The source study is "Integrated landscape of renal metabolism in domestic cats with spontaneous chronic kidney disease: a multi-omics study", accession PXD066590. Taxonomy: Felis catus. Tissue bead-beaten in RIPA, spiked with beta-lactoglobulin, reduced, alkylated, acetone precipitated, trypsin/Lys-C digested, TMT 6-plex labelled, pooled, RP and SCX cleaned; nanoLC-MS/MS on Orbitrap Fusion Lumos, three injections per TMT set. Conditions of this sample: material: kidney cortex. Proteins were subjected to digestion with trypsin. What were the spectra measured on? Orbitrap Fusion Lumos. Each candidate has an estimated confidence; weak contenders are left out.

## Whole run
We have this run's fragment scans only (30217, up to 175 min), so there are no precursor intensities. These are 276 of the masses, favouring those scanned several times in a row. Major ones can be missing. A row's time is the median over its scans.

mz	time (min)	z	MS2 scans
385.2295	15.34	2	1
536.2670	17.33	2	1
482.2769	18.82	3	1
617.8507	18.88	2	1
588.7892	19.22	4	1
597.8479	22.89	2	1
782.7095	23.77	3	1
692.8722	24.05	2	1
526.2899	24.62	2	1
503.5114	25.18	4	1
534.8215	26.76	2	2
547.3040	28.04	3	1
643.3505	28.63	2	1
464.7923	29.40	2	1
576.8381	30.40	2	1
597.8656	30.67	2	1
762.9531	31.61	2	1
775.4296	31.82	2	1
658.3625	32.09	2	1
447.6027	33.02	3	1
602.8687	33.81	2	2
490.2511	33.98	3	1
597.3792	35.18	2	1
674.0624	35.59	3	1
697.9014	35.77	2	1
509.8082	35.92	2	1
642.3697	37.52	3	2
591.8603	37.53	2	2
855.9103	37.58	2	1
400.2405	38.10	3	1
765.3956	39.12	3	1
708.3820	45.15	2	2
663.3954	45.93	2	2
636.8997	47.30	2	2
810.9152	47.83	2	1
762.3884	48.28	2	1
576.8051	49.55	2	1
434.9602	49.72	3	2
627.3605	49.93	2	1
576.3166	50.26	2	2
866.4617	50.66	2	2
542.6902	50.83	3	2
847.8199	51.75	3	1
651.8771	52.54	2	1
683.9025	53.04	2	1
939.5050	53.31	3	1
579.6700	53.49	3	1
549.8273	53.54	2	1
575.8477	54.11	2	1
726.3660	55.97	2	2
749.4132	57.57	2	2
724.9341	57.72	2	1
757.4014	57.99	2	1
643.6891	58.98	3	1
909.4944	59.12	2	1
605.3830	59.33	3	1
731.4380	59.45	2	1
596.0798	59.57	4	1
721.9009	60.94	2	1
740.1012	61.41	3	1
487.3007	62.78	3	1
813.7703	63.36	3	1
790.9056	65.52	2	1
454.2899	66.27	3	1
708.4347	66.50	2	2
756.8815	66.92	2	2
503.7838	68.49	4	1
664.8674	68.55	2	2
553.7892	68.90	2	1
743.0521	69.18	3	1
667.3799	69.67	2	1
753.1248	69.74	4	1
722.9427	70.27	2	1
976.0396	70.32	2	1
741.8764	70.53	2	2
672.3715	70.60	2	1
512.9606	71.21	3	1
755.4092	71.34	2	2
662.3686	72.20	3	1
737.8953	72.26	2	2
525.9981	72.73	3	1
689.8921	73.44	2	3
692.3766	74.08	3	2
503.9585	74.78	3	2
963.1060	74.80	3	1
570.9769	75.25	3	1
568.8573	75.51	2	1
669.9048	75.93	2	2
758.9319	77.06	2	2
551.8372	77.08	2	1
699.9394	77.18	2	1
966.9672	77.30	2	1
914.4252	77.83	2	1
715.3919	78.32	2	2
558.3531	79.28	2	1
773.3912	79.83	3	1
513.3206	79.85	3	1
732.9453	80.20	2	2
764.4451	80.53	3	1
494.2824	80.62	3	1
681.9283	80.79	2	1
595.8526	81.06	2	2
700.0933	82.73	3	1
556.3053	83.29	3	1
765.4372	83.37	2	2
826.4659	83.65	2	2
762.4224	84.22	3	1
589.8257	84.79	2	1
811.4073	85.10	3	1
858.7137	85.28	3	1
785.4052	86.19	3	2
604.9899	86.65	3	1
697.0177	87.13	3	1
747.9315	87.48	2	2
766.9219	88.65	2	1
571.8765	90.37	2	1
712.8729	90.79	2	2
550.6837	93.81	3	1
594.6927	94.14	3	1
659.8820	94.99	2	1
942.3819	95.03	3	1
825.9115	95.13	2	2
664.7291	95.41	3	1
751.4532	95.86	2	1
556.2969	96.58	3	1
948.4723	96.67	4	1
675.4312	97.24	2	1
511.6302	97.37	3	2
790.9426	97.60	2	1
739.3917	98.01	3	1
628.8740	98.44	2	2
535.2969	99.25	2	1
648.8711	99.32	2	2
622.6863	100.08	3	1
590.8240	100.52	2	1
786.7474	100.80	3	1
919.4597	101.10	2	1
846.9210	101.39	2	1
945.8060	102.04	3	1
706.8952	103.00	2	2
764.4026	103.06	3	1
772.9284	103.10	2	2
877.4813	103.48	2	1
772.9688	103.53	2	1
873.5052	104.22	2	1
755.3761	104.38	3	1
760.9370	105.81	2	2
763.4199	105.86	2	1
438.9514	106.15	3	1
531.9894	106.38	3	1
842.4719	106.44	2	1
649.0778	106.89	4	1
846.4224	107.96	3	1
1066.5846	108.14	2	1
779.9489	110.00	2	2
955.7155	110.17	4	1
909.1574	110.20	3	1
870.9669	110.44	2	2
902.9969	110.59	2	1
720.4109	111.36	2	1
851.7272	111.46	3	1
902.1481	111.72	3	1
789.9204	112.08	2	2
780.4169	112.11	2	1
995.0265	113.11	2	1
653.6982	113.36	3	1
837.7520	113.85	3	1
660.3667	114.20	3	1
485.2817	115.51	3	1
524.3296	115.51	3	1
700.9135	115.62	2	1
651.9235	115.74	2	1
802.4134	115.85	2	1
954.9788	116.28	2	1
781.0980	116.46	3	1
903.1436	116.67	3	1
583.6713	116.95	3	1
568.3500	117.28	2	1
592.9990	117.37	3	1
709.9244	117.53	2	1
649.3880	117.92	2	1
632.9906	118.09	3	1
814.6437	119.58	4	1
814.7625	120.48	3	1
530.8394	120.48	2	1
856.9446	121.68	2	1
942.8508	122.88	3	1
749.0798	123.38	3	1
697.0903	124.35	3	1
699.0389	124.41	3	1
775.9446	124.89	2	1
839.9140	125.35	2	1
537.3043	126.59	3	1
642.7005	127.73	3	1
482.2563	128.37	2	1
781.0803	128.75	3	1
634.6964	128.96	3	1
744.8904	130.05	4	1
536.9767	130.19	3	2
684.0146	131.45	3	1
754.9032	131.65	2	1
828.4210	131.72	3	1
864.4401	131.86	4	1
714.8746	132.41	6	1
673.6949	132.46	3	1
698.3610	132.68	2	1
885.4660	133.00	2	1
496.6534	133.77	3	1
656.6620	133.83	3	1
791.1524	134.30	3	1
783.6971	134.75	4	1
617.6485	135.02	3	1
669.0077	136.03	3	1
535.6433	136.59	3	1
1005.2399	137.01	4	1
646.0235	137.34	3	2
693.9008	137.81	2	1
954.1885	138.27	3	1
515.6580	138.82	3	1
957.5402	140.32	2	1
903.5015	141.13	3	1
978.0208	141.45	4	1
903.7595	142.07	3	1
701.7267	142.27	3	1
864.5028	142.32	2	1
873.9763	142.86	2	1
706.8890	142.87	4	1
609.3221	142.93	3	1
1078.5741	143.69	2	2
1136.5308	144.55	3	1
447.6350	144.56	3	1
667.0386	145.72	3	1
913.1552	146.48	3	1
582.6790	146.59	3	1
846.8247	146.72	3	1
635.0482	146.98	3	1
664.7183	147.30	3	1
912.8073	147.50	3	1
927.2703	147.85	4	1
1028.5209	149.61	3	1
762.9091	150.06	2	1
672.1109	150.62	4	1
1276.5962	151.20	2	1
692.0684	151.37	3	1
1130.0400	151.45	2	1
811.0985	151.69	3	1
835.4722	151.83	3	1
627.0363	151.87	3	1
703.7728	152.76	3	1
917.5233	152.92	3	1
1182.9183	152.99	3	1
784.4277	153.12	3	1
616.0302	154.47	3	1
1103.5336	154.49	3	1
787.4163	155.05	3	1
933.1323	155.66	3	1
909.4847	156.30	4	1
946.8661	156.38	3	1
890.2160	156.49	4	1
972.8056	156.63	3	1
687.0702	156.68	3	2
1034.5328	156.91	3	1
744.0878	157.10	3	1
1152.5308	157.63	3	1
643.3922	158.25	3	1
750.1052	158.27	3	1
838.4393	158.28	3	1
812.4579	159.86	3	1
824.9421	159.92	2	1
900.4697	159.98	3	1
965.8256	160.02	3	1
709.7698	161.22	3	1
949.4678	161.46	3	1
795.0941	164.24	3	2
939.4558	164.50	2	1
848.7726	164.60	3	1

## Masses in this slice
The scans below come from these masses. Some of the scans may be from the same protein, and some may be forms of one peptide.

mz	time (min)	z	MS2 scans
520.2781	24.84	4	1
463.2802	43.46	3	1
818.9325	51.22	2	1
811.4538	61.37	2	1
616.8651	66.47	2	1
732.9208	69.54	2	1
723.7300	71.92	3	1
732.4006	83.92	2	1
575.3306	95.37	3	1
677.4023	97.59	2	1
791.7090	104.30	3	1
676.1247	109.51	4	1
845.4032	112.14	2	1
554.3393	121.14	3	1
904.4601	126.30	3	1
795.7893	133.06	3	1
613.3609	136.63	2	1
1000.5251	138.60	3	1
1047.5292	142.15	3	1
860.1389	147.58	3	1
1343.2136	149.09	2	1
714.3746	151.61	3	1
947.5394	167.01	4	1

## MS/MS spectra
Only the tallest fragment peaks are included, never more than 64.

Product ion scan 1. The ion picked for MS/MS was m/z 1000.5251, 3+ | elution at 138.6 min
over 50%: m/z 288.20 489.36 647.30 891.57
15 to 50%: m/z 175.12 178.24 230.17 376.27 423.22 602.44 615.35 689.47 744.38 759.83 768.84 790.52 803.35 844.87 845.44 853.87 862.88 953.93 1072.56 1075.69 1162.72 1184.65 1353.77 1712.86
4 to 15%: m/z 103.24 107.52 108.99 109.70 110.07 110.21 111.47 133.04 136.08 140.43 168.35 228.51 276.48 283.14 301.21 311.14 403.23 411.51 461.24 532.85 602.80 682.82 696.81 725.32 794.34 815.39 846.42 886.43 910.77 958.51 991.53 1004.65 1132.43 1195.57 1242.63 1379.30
Putative peptide: (tmt)-TFHETLNC(cam)C(cam)GSSTLSALTTSILK(tmt) (very strong)
From: Tetraspanin (CD81, A0ABI7W5T5)
Marked peaks: 489.36 (y(2)) | 891.57 (y(6)) | 376.27 (y(1)) | 790.52 (y(5)) | 230.17 (intact tag) | 853.87 (b(13)-H2O^2) | 953.93 (b(15)-H2O^2) | 1162.72 (y(9)) | 689.47 (y(4)) | 744.38 (b(4)) | 615.35 (b(3)) | 1072.56 (b(7)) | 423.22 (b(5)^2) | 759.83 (b(11)-H2O^2) | 845.44 (b(5)) | 768.84 (b(11)^2) | 602.44 (y(3)) | 803.35 (b(12)-H2O^2) | 1075.69 (y(8)) | 862.88 (b(13)^2) | 1004.65 (y(7)) | 725.32 (b(10)^2) | 696.81 (b(9)^2) | 958.51 (b(6)) | 110.07 (imm(H)) | 133.04 (imm(C(cam)))

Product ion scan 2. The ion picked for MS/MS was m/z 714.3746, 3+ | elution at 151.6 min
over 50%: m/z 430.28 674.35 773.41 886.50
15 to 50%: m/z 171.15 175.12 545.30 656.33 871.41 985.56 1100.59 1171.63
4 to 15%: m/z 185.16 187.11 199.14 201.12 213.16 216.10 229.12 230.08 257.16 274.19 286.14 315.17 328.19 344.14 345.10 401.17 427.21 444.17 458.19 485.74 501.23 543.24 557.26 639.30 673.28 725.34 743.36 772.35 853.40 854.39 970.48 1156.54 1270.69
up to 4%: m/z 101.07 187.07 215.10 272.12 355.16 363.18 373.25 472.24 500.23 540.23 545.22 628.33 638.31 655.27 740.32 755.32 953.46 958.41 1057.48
Putative peptide: VVNDDLSQVADVLVEDGVVR (very strong)
From: Dihydropyrimidinase (DPYS, I4DDA6)
Marked peaks: 773.41 (y(7)) | 430.28 (y(4)) | 886.50 (y(8)) | 674.35 (y(6)) | 545.30 (y(5)) | 1100.59 (y(10)) | 171.15 (a(2)) | 871.41 (b(8)) | 175.12 (y(1)) | 1171.63 (y(11)) | 656.33 (b(6)) | 985.56 (y(9)) | 345.10 (internal-NDD) | 543.24 (b(5)) | 199.14 (b(2)) | 286.14 (internal-VAD) | 1156.54 (b(11)) | 970.48 (b(9)) | 185.16 (internal-VL-CO) | 458.19 (internal-NDDL) | 853.40 (b(8)-H2O) | 230.08 (internal-ND) | 257.16 (y(2)-NH3) | 213.16 (internal-VL) | 216.10 (internal-SQ) | 274.19 (y(2)) | 725.34 (b(7)-H2O) | 854.39 (b(8)-NH3) | 187.11 (internal-DV-CO) | 229.12 (internal-DL) | 328.19 (internal-DVL) | 444.17 (internal-VNDD) | 401.17 (internal-VEDG) | 1270.69 (y(12)) | 201.12 (internal-LS) | 743.36 (b(7)) | 344.14 (internal-DDL) | 315.17 (internal-SQV) | 639.30 (b(6)-NH3) | 272.12 (internal-DGV) | 628.33 (a(6)) | 638.31 (b(6)-H2O) | 101.07 (imm(Q)) | 953.46 (b(9)-NH3) | 187.07 (internal-AD) | 215.10 (internal-DV) | 373.25 (y(3))

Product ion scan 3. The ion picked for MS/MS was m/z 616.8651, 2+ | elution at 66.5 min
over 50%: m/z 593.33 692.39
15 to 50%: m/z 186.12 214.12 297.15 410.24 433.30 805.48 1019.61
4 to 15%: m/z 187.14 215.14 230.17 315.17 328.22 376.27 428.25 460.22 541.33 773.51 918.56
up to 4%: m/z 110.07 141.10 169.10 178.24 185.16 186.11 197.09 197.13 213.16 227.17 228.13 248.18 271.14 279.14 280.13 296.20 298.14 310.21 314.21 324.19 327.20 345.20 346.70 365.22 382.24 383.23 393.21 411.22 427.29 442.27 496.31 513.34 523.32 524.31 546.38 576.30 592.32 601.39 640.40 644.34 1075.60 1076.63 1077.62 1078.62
Putative peptide: NVTLLVC(cam)GK(tmt) (very strong)
From: PDZ domain-containing protein (PDZK1, A0ABI7ZKX1)
Marked peaks: 593.33 (y(3)) | 692.39 (y(4)) | 805.48 (y(5)) | 297.15 (b(3)-H2O) | 433.30 (y(2)) | 186.12 (a(2)) | 214.12 (b(2)) | 410.24 (b(4)-H2O) | 1019.61 (y(7)) | 230.17 (intact tag) | 918.56 (y(6)) | 215.14 (internal-TL) | 315.17 (b(3)) | 376.27 (y(1)) | 328.22 (internal-TLL) | 187.14 (internal-TL-CO) | 428.25 (b(4)) | 541.33 (b(5)) | 227.17 (internal-LL) | 296.20 (internal-VTL-H2O) | 524.31 (b(5)-NH3) | 185.16 (internal-LV-CO) | 513.34 (a(5)) | 346.70 (y(4)^2) | 576.30 (y(3)-NH3) | 523.32 (b(5)-H2O) | 411.22 (b(4)-NH3) | 197.09 (b(2)-NH3) | 298.14 (b(3)-NH3) | 427.29 (internal-VTLL) | 213.16 (internal-LV) | 310.21 (internal-TLL-H2O) | 197.13 (internal-TL-H2O) | 314.21 (internal-VTL) | 640.40 (b(6))

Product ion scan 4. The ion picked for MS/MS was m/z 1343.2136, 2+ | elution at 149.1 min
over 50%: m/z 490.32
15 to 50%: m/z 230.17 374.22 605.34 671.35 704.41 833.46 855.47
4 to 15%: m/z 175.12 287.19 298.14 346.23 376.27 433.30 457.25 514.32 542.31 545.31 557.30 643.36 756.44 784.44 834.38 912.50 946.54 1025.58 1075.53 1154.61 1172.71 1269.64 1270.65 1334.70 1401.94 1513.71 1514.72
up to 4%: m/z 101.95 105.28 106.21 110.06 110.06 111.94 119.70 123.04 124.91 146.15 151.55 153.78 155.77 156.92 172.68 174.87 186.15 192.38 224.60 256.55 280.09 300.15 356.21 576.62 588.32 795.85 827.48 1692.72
Putative peptide: (tmt)-GSPAELAGLEDEDIIIEVN(deam)GGK(tmt) (very strong)
From: PDZ domain-containing protein (PDZK1, A0ABI7ZKX1)
Marked peaks: 490.32 (y(3)) | 605.34 (y(4)) | 671.35 (b(5)) | 230.17 (intact tag) | 374.22 (b(2)) | 833.46 (y(6)) | 704.41 (y(5)) | 855.47 (b(7)) | 784.44 (b(6)) | 912.50 (b(8)) | 946.54 (y(7)) | 643.36 (a(5)) | 1514.72 (b(13) iso1) | 346.23 (a(2)) | 1513.71 (b(13)) | 542.31 (b(4)) | 1025.58 (b(9)) | 376.27 (y(1)) | 287.19 (b(1)) | 1270.65 (b(11) iso1) | 1172.71 (y(9)) | 514.32 (a(4)) | 1269.64 (b(11)) | 433.30 (y(2)) | 756.44 (a(6)) | 1334.70 (precursor-NH3^2) | 298.14 (internal-PAE) | 1154.61 (b(10)) | 588.32 (y(4)-NH3) | 827.48 (a(7)) | 356.21 (b(2)-H2O)

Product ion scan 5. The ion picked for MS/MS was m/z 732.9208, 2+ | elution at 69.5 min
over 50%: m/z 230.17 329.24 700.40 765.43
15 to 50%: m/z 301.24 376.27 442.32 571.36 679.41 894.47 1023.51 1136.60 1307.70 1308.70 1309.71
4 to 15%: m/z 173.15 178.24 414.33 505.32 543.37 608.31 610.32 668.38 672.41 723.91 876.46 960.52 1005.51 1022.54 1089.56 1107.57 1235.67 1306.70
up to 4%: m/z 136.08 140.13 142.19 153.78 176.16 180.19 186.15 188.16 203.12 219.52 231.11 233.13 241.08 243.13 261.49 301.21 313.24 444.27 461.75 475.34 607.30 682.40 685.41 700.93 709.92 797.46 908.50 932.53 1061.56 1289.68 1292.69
Putative peptide: (tmt)-VLEEPYEK(tmt) (very strong)
From: PDZ domain-containing protein (PDZK1, A0ABI7ZKX1)
Marked peaks: 765.43 (y(4)) | 230.17 (intact tag) | 700.40 (b(4)) | 329.24 (b(1)) | 571.36 (b(3)) | 1136.60 (y(7)) | 376.27 (y(1)) | 301.24 (a(1)) | 442.32 (b(2)) | 1023.51 (y(6)) | 894.47 (y(5)) | 672.41 (a(4)) | 505.32 (y(2)) | 1089.56 (b(7)) | 723.91 (precursor-H2O^2) | 543.37 (a(3)) | 960.52 (b(6)) | 876.46 (y(5)-H2O) | 1005.51 (y(6)-H2O) | 668.38 (y(3)) | 414.33 (a(2)) | 797.46 (b(5)) | 932.53 (a(6)) | 136.08 (imm(Y)) | 243.13 (internal-LE) | 1061.56 (a(7)) | 682.40 (b(4)-H2O)

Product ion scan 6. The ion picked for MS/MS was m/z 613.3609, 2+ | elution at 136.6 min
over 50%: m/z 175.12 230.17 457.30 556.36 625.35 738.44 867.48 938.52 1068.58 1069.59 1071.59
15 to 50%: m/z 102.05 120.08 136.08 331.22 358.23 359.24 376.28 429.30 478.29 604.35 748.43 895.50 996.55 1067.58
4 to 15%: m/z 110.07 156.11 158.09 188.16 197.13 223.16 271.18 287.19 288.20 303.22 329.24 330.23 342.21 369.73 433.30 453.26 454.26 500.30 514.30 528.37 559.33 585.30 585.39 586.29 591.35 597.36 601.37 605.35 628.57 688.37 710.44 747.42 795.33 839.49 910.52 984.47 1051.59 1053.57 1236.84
Putative peptide: (tmt)-TFFLEALR (very strong)
From: Haloacid dehalogenase-like hydrolase domain-containing protein 2 (HDHD2, A0ABI7XPW8)
Marked peaks: 867.48 (b(5)) | 175.12 (y(1)) | 230.17 (intact tag) | 938.52 (b(6)) | 625.35 (b(3)) | 738.44 (b(4)) | 359.24 (y(3)) | 895.50 (y(7)) | 120.08 (imm(F)) | 478.29 (b(2)) | 331.22 (b(1)) | 604.35 (precursor-H2O^2) | 748.43 (y(6)) | 102.05 (imm(E)) | 158.09 (y(1)-NH3) | 601.37 (y(5)) | 271.18 (y(2)-NH3) | 839.49 (a(5)) | 597.36 (a(3)) | 910.52 (a(6)) | 710.44 (a(4)) | 288.20 (y(2)) | 303.22 (a(1)) | 342.21 (y(3)-NH3)

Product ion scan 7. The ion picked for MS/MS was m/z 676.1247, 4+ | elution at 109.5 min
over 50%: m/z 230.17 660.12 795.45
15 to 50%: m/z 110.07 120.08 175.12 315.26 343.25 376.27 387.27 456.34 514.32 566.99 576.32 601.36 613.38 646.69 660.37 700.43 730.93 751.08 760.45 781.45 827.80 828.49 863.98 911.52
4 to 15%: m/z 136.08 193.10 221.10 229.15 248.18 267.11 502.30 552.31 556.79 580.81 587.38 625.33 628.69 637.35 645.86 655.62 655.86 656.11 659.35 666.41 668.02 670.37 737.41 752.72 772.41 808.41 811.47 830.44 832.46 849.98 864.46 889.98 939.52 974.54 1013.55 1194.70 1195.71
Putative peptide: (tmt)-INGVFVDK(tmt)EEHM(ox)QVVDLVR (very strong)
From: PDZ domain-containing protein (PDZK1, A0ABI7ZKX1)
Marked peaks: 795.45 (b(10)^2) | 660.12 (precursor-CH4SO^4) | 230.17 (intact tag) | 730.93 (b(9)^2) | 660.37 (precursor-CH4SO^4 iso1) | 343.25 (b(1)) | 576.32 (b(11)^3) | 828.49 (y(7)) | 911.52 (y(8)-CH4SO) | 387.27 (y(3)) | 110.07 (imm(H)) | 601.36 (y(5)) | 175.12 (y(1)) | 700.43 (y(6)) | 613.38 (b(4)) | 760.45 (b(5)) | 120.08 (imm(F)) | 863.98 (b(11)^2) | 315.26 (a(1)) | 514.32 (b(3)) | 811.47 (y(7)-NH3) | 974.54 (b(7)) | 668.02 (b(13)^3) | 625.33 (b(12)^3) | 772.41 (b(16)^3) | 666.41 (b(8)^2) | 832.46 (y(12)-CH4SO^2) | 502.30 (y(4)) | 556.79 (y(9)^2) | 267.11 (internal-EH) | 864.46 (y(12)^2)

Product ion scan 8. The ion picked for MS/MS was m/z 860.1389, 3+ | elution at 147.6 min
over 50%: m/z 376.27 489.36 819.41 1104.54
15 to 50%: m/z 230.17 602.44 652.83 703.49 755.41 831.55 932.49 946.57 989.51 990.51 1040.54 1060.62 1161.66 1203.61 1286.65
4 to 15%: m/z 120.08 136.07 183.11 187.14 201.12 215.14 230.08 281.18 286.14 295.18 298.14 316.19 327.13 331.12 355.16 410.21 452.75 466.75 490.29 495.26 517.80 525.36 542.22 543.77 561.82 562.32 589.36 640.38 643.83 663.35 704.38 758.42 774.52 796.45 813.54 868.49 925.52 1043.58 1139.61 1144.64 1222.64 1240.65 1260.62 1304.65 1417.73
Putative peptide: (tmt)-M(ox)LVDDIGDVTITNDGATILK(tmt) (very strong)
From: T-complex protein 1 subunit alpha (TCP1, A0ABI7Z4U7)
Marked peaks: 489.36 (y(2)) | 819.41 (b(5)) | 1104.54 (b(8)) | 376.27 (y(1)) | 703.49 (y(4)) | 1040.54 (b(8)-CH4SO) | 831.55 (y(6)) | 602.44 (y(3)) | 932.49 (b(6)) | 755.41 (b(5)-CH4SO) | 230.17 (intact tag) | 1161.66 (y(9)) | 1203.61 (b(9)) | 990.51 (b(7) iso1) | 989.51 (b(7)) | 946.57 (y(7)) | 1286.65 (b(10)-H2O) | 1060.62 (y(8)) | 589.36 (b(3)) | 1304.65 (b(10)) | 187.14 (internal-TI-CO) | 490.29 (b(2)) | 215.14 (internal-TI) | 1139.61 (b(9)-CH4SO) | 640.38 (b(4)-CH4SO) | 868.49 (b(6)-CH4SO) | 331.12 (internal-TND) | 704.38 (b(4)) | 201.12 (internal-VT) | 183.11 (internal-VT-H2O) | 774.52 (y(5)) | 925.52 (b(7)-CH4SO) | 230.08 (internal-ND) | 316.19 (internal-TIT) | 1144.64 (y(9)-NH3) | 813.54 (y(6)-H2O) | 1043.58 (y(8)-NH3) | 525.36 (b(3)-CH4SO) | 1417.73 (b(11)) | 286.14 (internal-DIG)

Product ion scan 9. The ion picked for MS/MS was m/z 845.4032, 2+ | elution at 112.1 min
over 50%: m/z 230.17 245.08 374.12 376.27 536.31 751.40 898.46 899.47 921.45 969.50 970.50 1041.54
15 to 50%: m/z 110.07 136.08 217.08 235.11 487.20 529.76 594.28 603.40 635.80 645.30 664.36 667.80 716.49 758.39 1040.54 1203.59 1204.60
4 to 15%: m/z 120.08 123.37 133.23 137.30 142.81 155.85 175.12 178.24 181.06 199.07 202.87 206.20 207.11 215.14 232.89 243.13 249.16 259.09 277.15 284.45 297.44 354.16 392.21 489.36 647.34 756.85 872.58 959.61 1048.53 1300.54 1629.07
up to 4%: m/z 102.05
Putative peptide: DEELYAAFSQC(cam)K(tmt) (very strong)
From: Dihydropyrimidinase (DPYS, I4DDA6)
Marked peaks: 374.12 (b(3)) | 751.40 (y(4)) | 245.08 (b(2)) | 230.17 (intact tag) | 899.47 (y(5) iso1) | 970.50 (y(6) iso1) | 898.46 (y(5)) | 536.31 (y(2)) | 376.27 (y(1)) | 969.50 (y(6)) | 217.08 (a(2)) | 1040.54 (y(7)) | 664.36 (y(3)) | 136.08 (imm(Y)) | 235.11 (internal-YA) | 1203.59 (y(8)) | 487.20 (b(4)) | 259.09 (internal-EE) | 277.15 (internal-LY) | 207.11 (internal-YA-CO) | 243.13 (internal-EL) | 249.16 (internal-LY-CO) | 647.34 (y(3)-NH3) | 215.14 (internal-EL-CO) | 120.08 (imm(F)) | 102.05 (imm(E))

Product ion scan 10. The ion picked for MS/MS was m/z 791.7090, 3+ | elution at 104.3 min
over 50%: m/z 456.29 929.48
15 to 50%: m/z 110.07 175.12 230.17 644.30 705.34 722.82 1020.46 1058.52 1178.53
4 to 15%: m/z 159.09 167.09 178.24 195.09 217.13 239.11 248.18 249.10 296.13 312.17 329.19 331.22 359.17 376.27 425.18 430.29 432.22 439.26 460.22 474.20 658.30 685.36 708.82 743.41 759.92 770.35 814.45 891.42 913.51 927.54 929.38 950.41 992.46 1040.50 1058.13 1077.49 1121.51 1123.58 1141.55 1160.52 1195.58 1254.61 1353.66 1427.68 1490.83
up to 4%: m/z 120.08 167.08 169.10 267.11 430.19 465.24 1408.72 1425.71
Putative peptide: (tmt)-TVC(cam)DWETGHEPFNDPALR (very strong)
From: Cytoplasmic FMR1-interacting protein (CYFIP1, M3WIC1)
Marked peaks: 456.29 (y(4)) | 929.48 (y(8)) | 110.07 (imm(H)) | 705.34 (b(4)) | 1178.53 (b(8)) | 175.12 (y(1)) | 1058.52 (y(9)) | 722.82 (b(10)^2) | 1020.46 (b(6)) | 230.17 (intact tag) | 891.42 (b(5)) | 658.30 (b(9)^2) | 1121.51 (b(7)) | 159.09 (imm(W)) | 474.20 (internal-WETG) | 439.26 (y(4)-NH3) | 1160.52 (b(8)-H2O) | 331.22 (b(1)) | 992.46 (a(6)) | 430.29 (b(2)) | 950.41 (b(14)-H2O^2) | 685.36 (y(6)) | 195.09 (internal-GH) | 1353.66 (y(12)) | 296.13 (internal-TGH) | 167.09 (internal-GH-CO) | 359.17 (internal-PFN) | 1195.58 (y(10)) | 1040.50 (y(9)-H2O) | 249.10 (internal-HE-H2O) | 425.18 (internal-ETGH) | 239.11 (internal-HE-CO) | 120.08 (imm(F)) | 169.10 (internal-PA) | 267.11 (internal-HE) | 465.24 (y(8)^2)

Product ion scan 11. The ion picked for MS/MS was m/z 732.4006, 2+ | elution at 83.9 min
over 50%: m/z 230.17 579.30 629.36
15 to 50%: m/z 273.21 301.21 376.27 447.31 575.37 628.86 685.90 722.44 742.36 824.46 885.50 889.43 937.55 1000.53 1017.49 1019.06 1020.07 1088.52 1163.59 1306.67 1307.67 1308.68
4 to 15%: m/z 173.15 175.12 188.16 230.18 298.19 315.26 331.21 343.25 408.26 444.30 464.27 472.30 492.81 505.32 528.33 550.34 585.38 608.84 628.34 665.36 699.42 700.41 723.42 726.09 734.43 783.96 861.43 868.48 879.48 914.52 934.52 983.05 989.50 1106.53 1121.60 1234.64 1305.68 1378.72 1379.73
Putative peptide: (tmt)-AYDYFQAK(tmt) (very strong)
From: PDZ domain-containing protein (PDZK1, A0ABI7ZKX1)
Marked peaks: 230.17 (intact tag) | 579.30 (b(3)) | 376.27 (y(1)) | 885.50 (y(5)) | 301.21 (b(1)) | 447.31 (y(2)) | 575.37 (y(3)) | 889.43 (b(5)) | 1163.59 (y(7)) | 1017.49 (b(6)) | 1000.53 (y(6)) | 722.44 (y(4)) | 1088.52 (b(7)) | 273.21 (a(1)) | 742.36 (b(4)) | 464.27 (b(2)) | 861.43 (a(5)) | 989.50 (a(6))
Probable second peptide in the scan: (tmt)-LELNVDSSK(tmt) (2+, m/z 731.93): 472.30 (b(2)) | 550.34 (y(3)) | 585.38 (b(3)) | 665.36 (y(4)) | 699.42 (b(4))

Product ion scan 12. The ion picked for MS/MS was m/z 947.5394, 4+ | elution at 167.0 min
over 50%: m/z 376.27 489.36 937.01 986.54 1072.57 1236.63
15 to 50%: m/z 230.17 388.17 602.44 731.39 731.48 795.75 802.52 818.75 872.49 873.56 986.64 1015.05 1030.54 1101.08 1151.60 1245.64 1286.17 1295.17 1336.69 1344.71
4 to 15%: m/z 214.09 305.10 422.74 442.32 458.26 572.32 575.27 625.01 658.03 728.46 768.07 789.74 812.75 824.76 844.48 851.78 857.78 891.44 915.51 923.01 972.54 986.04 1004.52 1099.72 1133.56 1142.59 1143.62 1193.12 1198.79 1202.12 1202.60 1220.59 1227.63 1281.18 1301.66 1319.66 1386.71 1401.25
Putative peptide: (tmt)-VLC(cam)ELADLQDK(tmt)EVGDGTTSVVIIAAELLK(tmt) (very strong)
From: T-complex protein 1 subunit alpha (TCP1, A0ABI7Z4U7)
Marked peaks: 986.54 (b(13)^2) | 376.27 (y(1)) | 489.36 (y(2)) | 1236.63 (b(19)-H2O^2) | 937.01 (b(12)^2) | 1072.57 (b(15)^2) | 1344.71 (b(21)^2) | 802.52 (y(5)) | 731.48 (y(4)) | 1295.17 (b(20)^2) | 602.44 (y(3)) | 1030.54 (b(7)) | 873.56 (y(6)) | 872.49 (b(11)^2) | 1245.64 (b(19)^2) | 1151.60 (b(17)^2) | 1286.17 (b(20)-H2O^2) | 1015.05 (b(14)^2) | 731.39 (b(4)) | 1101.08 (b(16)^2) | 986.64 (y(7)) | 230.17 (intact tag) | 915.51 (b(6)) | 1401.25 (b(22)^2) | 1142.59 (b(17)-H2O^2) | 1099.72 (y(8)) | 844.48 (b(5)) | 1143.62 (b(8)) | 1202.12 (b(18)^2) | 1386.71 (b(10)) | 1193.12 (b(18)-H2O^2) | 442.32 (b(2)) | 1198.79 (y(9))

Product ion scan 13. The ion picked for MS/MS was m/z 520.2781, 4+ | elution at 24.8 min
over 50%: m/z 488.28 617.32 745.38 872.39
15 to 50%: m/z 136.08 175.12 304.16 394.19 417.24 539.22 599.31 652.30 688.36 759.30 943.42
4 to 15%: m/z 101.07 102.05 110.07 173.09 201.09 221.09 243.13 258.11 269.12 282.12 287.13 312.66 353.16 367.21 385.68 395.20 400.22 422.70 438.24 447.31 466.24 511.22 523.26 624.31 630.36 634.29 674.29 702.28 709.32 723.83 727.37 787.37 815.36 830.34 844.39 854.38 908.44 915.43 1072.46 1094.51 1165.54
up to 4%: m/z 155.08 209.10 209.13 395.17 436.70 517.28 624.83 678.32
Putative peptide: (tmt)-EGTLAEPEHDSHVAK(tmt) (weak)
From: PDZ domain-containing protein (PDZK1, A0ABI7ZKX1), if the peptide is right
Marked peaks: 102.05 (imm(E)) | 110.07 (imm(H)) | 447.31 (y(2)) | 630.36 (b(4)) | 624.83 (y(9)^2) | 517.28 (b(3))

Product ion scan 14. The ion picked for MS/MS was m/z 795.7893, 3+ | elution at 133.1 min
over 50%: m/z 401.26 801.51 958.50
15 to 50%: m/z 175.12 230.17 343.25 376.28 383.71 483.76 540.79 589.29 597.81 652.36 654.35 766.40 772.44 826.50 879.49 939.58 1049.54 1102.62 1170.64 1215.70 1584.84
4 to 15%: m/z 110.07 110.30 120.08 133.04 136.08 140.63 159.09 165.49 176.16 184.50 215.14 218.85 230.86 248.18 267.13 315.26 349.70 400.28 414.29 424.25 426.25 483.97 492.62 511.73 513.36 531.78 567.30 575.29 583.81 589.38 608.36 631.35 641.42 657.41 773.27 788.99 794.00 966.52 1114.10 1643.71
Putative peptide: (tmt)-IAVGSDADIVIWDPK(tmt)ATR (very strong)
From: Dihydropyrimidinase (DPYS, I4DDA6)
Marked peaks: 401.26 (y(5)^2) | 958.50 (b(8)) | 801.51 (y(5)) | 230.17 (intact tag) | 1102.62 (y(7)) | 772.44 (b(6)) | 343.25 (b(1)) | 1170.64 (b(10)) | 1215.70 (y(8)) | 1584.84 (b(13)) | 175.12 (y(1)) | 414.29 (b(2)) | 657.41 (b(5)) | 315.26 (a(1)) | 608.36 (y(8)^2) | 513.36 (b(3)) | 159.09 (imm(W))

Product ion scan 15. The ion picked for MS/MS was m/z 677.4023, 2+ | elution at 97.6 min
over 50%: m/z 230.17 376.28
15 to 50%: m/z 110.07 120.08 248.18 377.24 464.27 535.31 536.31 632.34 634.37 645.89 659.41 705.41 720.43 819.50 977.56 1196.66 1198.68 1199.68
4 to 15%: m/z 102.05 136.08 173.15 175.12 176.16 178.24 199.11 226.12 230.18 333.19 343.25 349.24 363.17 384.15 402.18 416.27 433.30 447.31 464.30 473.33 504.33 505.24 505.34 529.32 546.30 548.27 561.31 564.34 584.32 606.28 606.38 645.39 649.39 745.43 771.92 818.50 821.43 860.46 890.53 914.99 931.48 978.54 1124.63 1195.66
Putative peptide: (tmt)-FSAVALC(cam)K(tmt) (very strong)
From: Ubiquitin carboxyl-terminal hydrolase (UCHL1, A0ABI7ZPN9)
Marked peaks: 230.17 (intact tag) | 376.28 (y(1)) | 720.43 (y(4)) | 705.41 (b(5)) | 536.31 (y(2)) | 120.08 (imm(F)) | 977.56 (y(7)) | 819.50 (y(5)) | 464.27 (b(2)) | 634.37 (b(4)) | 535.31 (b(3)) | 377.24 (b(1)) | 818.50 (b(6)) | 649.39 (y(3)) | 606.38 (a(4)) | 890.53 (y(6)) | 349.24 (a(1))

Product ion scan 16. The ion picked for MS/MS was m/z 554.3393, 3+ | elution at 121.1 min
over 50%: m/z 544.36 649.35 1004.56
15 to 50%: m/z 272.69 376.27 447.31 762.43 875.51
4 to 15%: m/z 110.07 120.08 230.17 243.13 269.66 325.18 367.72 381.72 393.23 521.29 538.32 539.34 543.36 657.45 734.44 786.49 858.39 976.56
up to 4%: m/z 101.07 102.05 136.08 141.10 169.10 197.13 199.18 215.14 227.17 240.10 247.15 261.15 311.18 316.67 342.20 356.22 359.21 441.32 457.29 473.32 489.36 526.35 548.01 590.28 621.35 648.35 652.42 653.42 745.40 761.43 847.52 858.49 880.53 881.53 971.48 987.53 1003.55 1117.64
Putative peptide: (tmt)-YEILAANIAPK(tmt) (very weak)
Marked peaks: 544.36 (y(3)) | 1004.56 (b(7)) | 376.27 (y(1)) | 272.69 (y(3)^2) | 230.17 (intact tag) | 243.13 (internal-EI) | 657.45 (y(4)) | 976.56 (a(7)) | 393.23 (b(1)) | 1117.64 (b(8)) | 141.10 (internal-AP-CO) | 199.18 (internal-IL-CO) | 102.05 (imm(E)) | 215.14 (internal-EI-CO) | 526.35 (y(3)-H2O) | 227.17 (internal-IL) | 473.32 (y(2)) | 356.22 (internal-EIL) | 987.53 (b(7)-NH3) | 136.08 (imm(Y)) | 169.10 (internal-AP)

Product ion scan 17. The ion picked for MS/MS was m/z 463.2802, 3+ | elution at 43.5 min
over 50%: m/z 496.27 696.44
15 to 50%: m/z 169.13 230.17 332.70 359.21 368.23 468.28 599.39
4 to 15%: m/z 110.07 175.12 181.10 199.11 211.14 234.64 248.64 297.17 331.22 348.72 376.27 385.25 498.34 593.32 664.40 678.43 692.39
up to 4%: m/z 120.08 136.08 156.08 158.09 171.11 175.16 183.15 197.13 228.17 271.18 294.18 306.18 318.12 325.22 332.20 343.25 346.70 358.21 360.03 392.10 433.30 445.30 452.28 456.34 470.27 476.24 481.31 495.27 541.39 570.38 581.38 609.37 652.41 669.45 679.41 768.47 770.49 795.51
Putative peptide: (tmt)-EHPVPTLPLR (very strong)
From: SH3 domain-containing protein (HCLS1, A0ABI7YSE6)
Marked peaks: 496.27 (b(2)) | 696.44 (y(6)) | 359.21 (b(1)) | 169.13 (internal-PV-CO) | 468.28 (a(2)) | 230.17 (intact tag) | 599.39 (y(5)) | 368.23 (y(3)-NH3) | 385.25 (y(3)) | 175.12 (y(1)) | 498.34 (y(4)) | 248.64 (b(2)^2) | 348.72 (y(6)^2) | 664.40 (a(4)) | 110.07 (imm(H)) | 181.10 (internal-PT-H2O) | 692.39 (b(4)) | 678.43 (y(6)-H2O) | 297.17 (b(3)^2) | 331.22 (a(1)) | 211.14 (internal-LP) | 199.11 (internal-PT) | 593.32 (b(3)) | 679.41 (y(6)-NH3) | 171.11 (internal-PT-CO) | 183.15 (internal-LP-CO) | 294.18 (internal-PVP) | 481.31 (y(4)-NH3) | 158.09 (y(1)-NH3) | 271.18 (y(2)-NH3) | 346.70 (b(4)^2) | 197.13 (internal-PV) | 795.51 (y(7)) | 581.38 (y(5)-H2O)

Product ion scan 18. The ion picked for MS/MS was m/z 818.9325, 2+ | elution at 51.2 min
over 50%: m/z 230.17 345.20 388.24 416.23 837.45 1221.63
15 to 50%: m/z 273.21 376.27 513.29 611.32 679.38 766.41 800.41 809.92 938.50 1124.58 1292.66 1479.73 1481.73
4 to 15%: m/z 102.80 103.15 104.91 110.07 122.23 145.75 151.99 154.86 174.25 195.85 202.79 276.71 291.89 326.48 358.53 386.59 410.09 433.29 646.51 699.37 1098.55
Putative peptide: (tmt)-DAPWTASSSEK(tmt) (very strong)
From: Vigilin (HDLBP, A0ABI7XHM9)
Marked peaks: 345.20 (b(1)) | 230.17 (intact tag) | 1221.63 (y(9)) | 416.23 (b(2)) | 388.24 (a(2)) | 837.45 (y(6)) | 766.41 (y(5)) | 376.27 (y(1)) | 679.38 (y(4)) | 938.50 (y(7)) | 809.92 (precursor-H2O^2) | 1292.66 (y(10)) | 513.29 (b(3)) | 800.41 (b(5)) | 1124.58 (y(8)) | 611.32 (y(9)^2) | 699.37 (b(4))

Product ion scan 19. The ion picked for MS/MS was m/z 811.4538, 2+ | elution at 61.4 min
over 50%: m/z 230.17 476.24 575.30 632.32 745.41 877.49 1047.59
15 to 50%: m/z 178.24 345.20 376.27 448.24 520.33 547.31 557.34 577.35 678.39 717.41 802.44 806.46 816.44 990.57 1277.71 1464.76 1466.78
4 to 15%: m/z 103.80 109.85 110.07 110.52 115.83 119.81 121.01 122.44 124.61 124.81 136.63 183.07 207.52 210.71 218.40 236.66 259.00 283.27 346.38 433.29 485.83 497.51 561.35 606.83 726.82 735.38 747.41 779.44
Putative peptide: (tmt)-DMVGIAQTGSGK(tmt) (very strong)
From: RNA helicase (DDX17, A0ABI7YED6)
Marked peaks: 230.17 (intact tag) | 1047.59 (y(9)) | 632.32 (b(4)) | 575.30 (b(3)) | 476.24 (b(2)) | 877.49 (y(7)) | 745.41 (b(5)) | 678.39 (y(5)) | 345.20 (b(1)) | 816.44 (b(6)) | 376.27 (y(1)) | 802.44 (precursor-H2O^2) | 806.46 (y(6)) | 577.35 (y(4)) | 717.41 (a(5)) | 520.33 (y(3)) | 448.24 (a(2)) | 1277.71 (y(11)) | 990.57 (y(8)) | 547.31 (a(3)) | 433.29 (y(2))

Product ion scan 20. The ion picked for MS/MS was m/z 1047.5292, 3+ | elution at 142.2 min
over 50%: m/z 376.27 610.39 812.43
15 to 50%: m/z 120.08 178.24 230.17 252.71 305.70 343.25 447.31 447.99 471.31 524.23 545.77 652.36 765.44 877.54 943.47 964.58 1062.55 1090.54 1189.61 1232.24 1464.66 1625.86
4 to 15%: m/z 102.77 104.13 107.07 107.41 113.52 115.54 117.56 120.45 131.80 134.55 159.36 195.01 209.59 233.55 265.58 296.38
Putative peptide: (tmt)-IQPEDMFVC(cam)DINEQDISGPLPHK(tmt) (very strong)
From: Methylthioribulose-1-phosphate dehydratase (APIP, A0ABI7YLJ1)
Marked peaks: 610.39 (y(3)) | 812.43 (b(5)) | 376.27 (y(1)) | 943.47 (b(6)) | 1090.54 (b(7)) | 230.17 (intact tag) | 1189.61 (b(8)) | 652.36 (y(10)-NH3^2) | 964.58 (y(7)) | 471.31 (b(2)) | 877.54 (y(6)) | 305.70 (y(3)^2) | 120.08 (imm(F)) | 1464.66 (b(10)) | 343.25 (b(1)) | 1062.55 (a(7))

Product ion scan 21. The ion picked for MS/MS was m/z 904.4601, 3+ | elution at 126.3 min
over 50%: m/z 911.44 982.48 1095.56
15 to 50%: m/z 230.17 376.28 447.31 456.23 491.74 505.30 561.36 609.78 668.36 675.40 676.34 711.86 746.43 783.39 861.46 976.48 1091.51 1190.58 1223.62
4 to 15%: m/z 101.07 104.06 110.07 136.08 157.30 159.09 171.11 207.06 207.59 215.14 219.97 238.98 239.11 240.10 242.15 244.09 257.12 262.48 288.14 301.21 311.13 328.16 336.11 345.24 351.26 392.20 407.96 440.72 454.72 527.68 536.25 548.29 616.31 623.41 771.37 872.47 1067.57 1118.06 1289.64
Putative peptide: (tmt)-QFYDQALQQAVVDDDANNAK(tmt) (very strong)
From: Tetraspanin (CD81, A0ABI7W5T5)
Marked peaks: 982.48 (b(6)) | 1095.56 (b(7)) | 911.44 (b(5)) | 376.28 (y(1)) | 230.17 (intact tag) | 746.43 (y(5)) | 783.39 (b(4)) | 1091.51 (y(8)) | 447.31 (y(2)) | 675.40 (y(4)) | 1190.58 (y(9)) | 668.36 (b(3)) | 861.46 (y(6)) | 1223.62 (b(8)) | 505.30 (b(2)) | 976.48 (y(7)) | 561.36 (y(3)) | 242.15 (internal-LQ) | 1289.64 (y(10)) | 101.07 (imm(Q)) | 171.11 (internal-AV) | 1067.57 (a(7)) | 244.09 (internal-DQ) | 328.16 (internal-QQA) | 257.12 (internal-QQ) | 136.08 (imm(Y))

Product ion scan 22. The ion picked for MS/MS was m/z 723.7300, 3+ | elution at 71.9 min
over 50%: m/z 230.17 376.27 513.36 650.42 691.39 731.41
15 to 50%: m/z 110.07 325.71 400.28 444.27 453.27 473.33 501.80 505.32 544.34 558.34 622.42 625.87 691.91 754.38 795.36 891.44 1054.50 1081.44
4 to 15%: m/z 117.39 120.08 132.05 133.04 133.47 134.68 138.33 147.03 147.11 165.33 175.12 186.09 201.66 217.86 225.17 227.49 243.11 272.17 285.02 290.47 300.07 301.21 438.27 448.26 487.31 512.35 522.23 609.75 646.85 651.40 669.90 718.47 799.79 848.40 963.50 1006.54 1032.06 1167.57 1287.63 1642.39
Putative peptide: (tmt)-AVLHPTGPLYC(cam)PEEK(tmt) (very strong)
From: Mitochondrial Rho GTPase (RHOT1, A0ABI8A565)
Marked peaks: 731.41 (y(4)) | 230.17 (intact tag) | 650.42 (b(4)) | 513.36 (b(3)) | 376.27 (y(1)) | 891.44 (y(5)) | 110.07 (imm(H)) | 505.32 (y(2)) | 325.71 (b(4)^2) | 400.28 (b(2)) | 622.42 (a(4)) | 1054.50 (y(6)) | 558.34 (b(9)^2) | 444.27 (b(7)-H2O^2) | 453.27 (b(7)^2) | 501.80 (b(8)^2) | 301.21 (b(1)) | 487.31 (y(2)-H2O) | 133.04 (imm(C(cam)))

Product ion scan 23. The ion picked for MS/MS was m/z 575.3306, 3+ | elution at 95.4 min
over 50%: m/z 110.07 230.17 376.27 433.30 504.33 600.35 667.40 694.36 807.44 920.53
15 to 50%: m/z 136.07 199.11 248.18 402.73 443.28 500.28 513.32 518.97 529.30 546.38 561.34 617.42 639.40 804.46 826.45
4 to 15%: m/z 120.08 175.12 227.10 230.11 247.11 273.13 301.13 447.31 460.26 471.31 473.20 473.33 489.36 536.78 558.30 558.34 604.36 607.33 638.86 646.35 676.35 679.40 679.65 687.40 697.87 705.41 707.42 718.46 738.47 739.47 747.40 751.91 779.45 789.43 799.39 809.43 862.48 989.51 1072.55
Putative peptide: (tmt)-TEFSIIHYAGK(tmt) (very strong)
From: Myosin heavy chain 11 (MYH11, A0ABI7XLU1)
Marked peaks: 433.30 (y(2)) | 667.40 (y(4)) | 807.44 (b(5)) | 110.07 (imm(H)) | 504.33 (y(3)) | 920.53 (b(6)) | 230.17 (intact tag) | 694.36 (b(4)) | 376.27 (y(1)) | 136.07 (imm(Y)) | 804.46 (y(5)) | 529.30 (b(7)^2) | 402.73 (y(5)^2) | 676.35 (b(4)-H2O) | 120.08 (imm(F)) | 789.43 (b(5)-H2O) | 607.33 (b(3)) | 779.45 (a(5)) | 301.13 (internal-HY) | 460.26 (b(2)) | 273.13 (internal-HY-CO) | 646.35 (b(9)^2) | 862.48 (precursor^2)

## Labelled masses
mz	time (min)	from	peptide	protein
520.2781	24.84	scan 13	(tmt)-EGTLAEPEHDSHVAK(tmt) (uncertain)	PDZK1, if the peptide is right
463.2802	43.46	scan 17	(tmt)-EHPVPTLPLR	HCLS1
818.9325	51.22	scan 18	(tmt)-DAPWTASSSEK(tmt)	HDLBP
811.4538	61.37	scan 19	(tmt)-DMVGIAQTGSGK(tmt)	DDX17
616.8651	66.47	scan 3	NVTLLVC(cam)GK(tmt)	PDZK1
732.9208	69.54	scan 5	(tmt)-VLEEPYEK(tmt)	PDZK1
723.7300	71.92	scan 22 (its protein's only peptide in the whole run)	(tmt)-AVLHPTGPLYC(cam)PEEK(tmt)	RHOT1 (rests on one peptide)
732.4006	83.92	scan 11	(tmt)-AYDYFQAK(tmt)	PDZK1
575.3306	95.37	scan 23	(tmt)-TEFSIIHYAGK(tmt)	MYH11
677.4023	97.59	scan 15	(tmt)-FSAVALC(cam)K(tmt)	UCHL1
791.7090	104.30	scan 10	(tmt)-TVC(cam)DWETGHEPFNDPALR	CYFIP1
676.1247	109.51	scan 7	(tmt)-INGVFVDK(tmt)EEHM(ox)QVVDLVR	PDZK1
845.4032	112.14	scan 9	DEELYAAFSQC(cam)K(tmt)	DPYS
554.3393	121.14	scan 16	(tmt)-YEILAANIAPK(tmt) (only a guess)	-
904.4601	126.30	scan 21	(tmt)-QFYDQALQQAVVDDDANNAK(tmt)	CD81
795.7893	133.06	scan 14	(tmt)-IAVGSDADIVIWDPK(tmt)ATR	DPYS
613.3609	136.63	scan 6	(tmt)-TFFLEALR	HDHD2
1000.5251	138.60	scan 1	(tmt)-TFHETLNC(cam)C(cam)GSSTLSALTTSILK(tmt)	CD81
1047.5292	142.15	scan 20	(tmt)-IQPEDMFVC(cam)DINEQDISGPLPHK(tmt)	APIP
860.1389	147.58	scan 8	(tmt)-M(ox)LVDDIGDVTITNDGATILK(tmt)	TCP1
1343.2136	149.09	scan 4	(tmt)-GSPAELAGLEDEDIIIEVN(deam)GGK(tmt)	PDZK1
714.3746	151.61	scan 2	VVNDDLSQVADVLVEDGVVR	DPYS
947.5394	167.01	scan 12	(tmt)-VLC(cam)ELADLQDK(tmt)EVGDGTTSVVIIAAELLK(tmt)	TCP1

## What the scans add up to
- Scans 1 and 21: 2 peptides of Tetraspanin (CD81, A0ABI7W5T5). These scans cover residues 196-215 and 220-242 of its 307 residues.
- Scans 2, 9 and 14: 3 peptides of Dihydropyrimidinase (DPYS, I4DDA6). These scans cover residues 14-33, 172-183 and 395-412 of its 519 residues.
- Scans 3, 4, 5, 7 and 11: 5 peptides of PDZ domain-containing protein (PDZK1, A0ABI7ZKX1). These scans cover residues 133-151, 482-511, 522-530 and 532-539 of its 592 residues. Scan 13 may belong here too.
- Scans 8 and 12: 2 peptides of T-complex protein 1 subunit alpha (TCP1, A0ABI7Z4U7). These scans cover residues 44-63 and 74-102 of its 570 residues.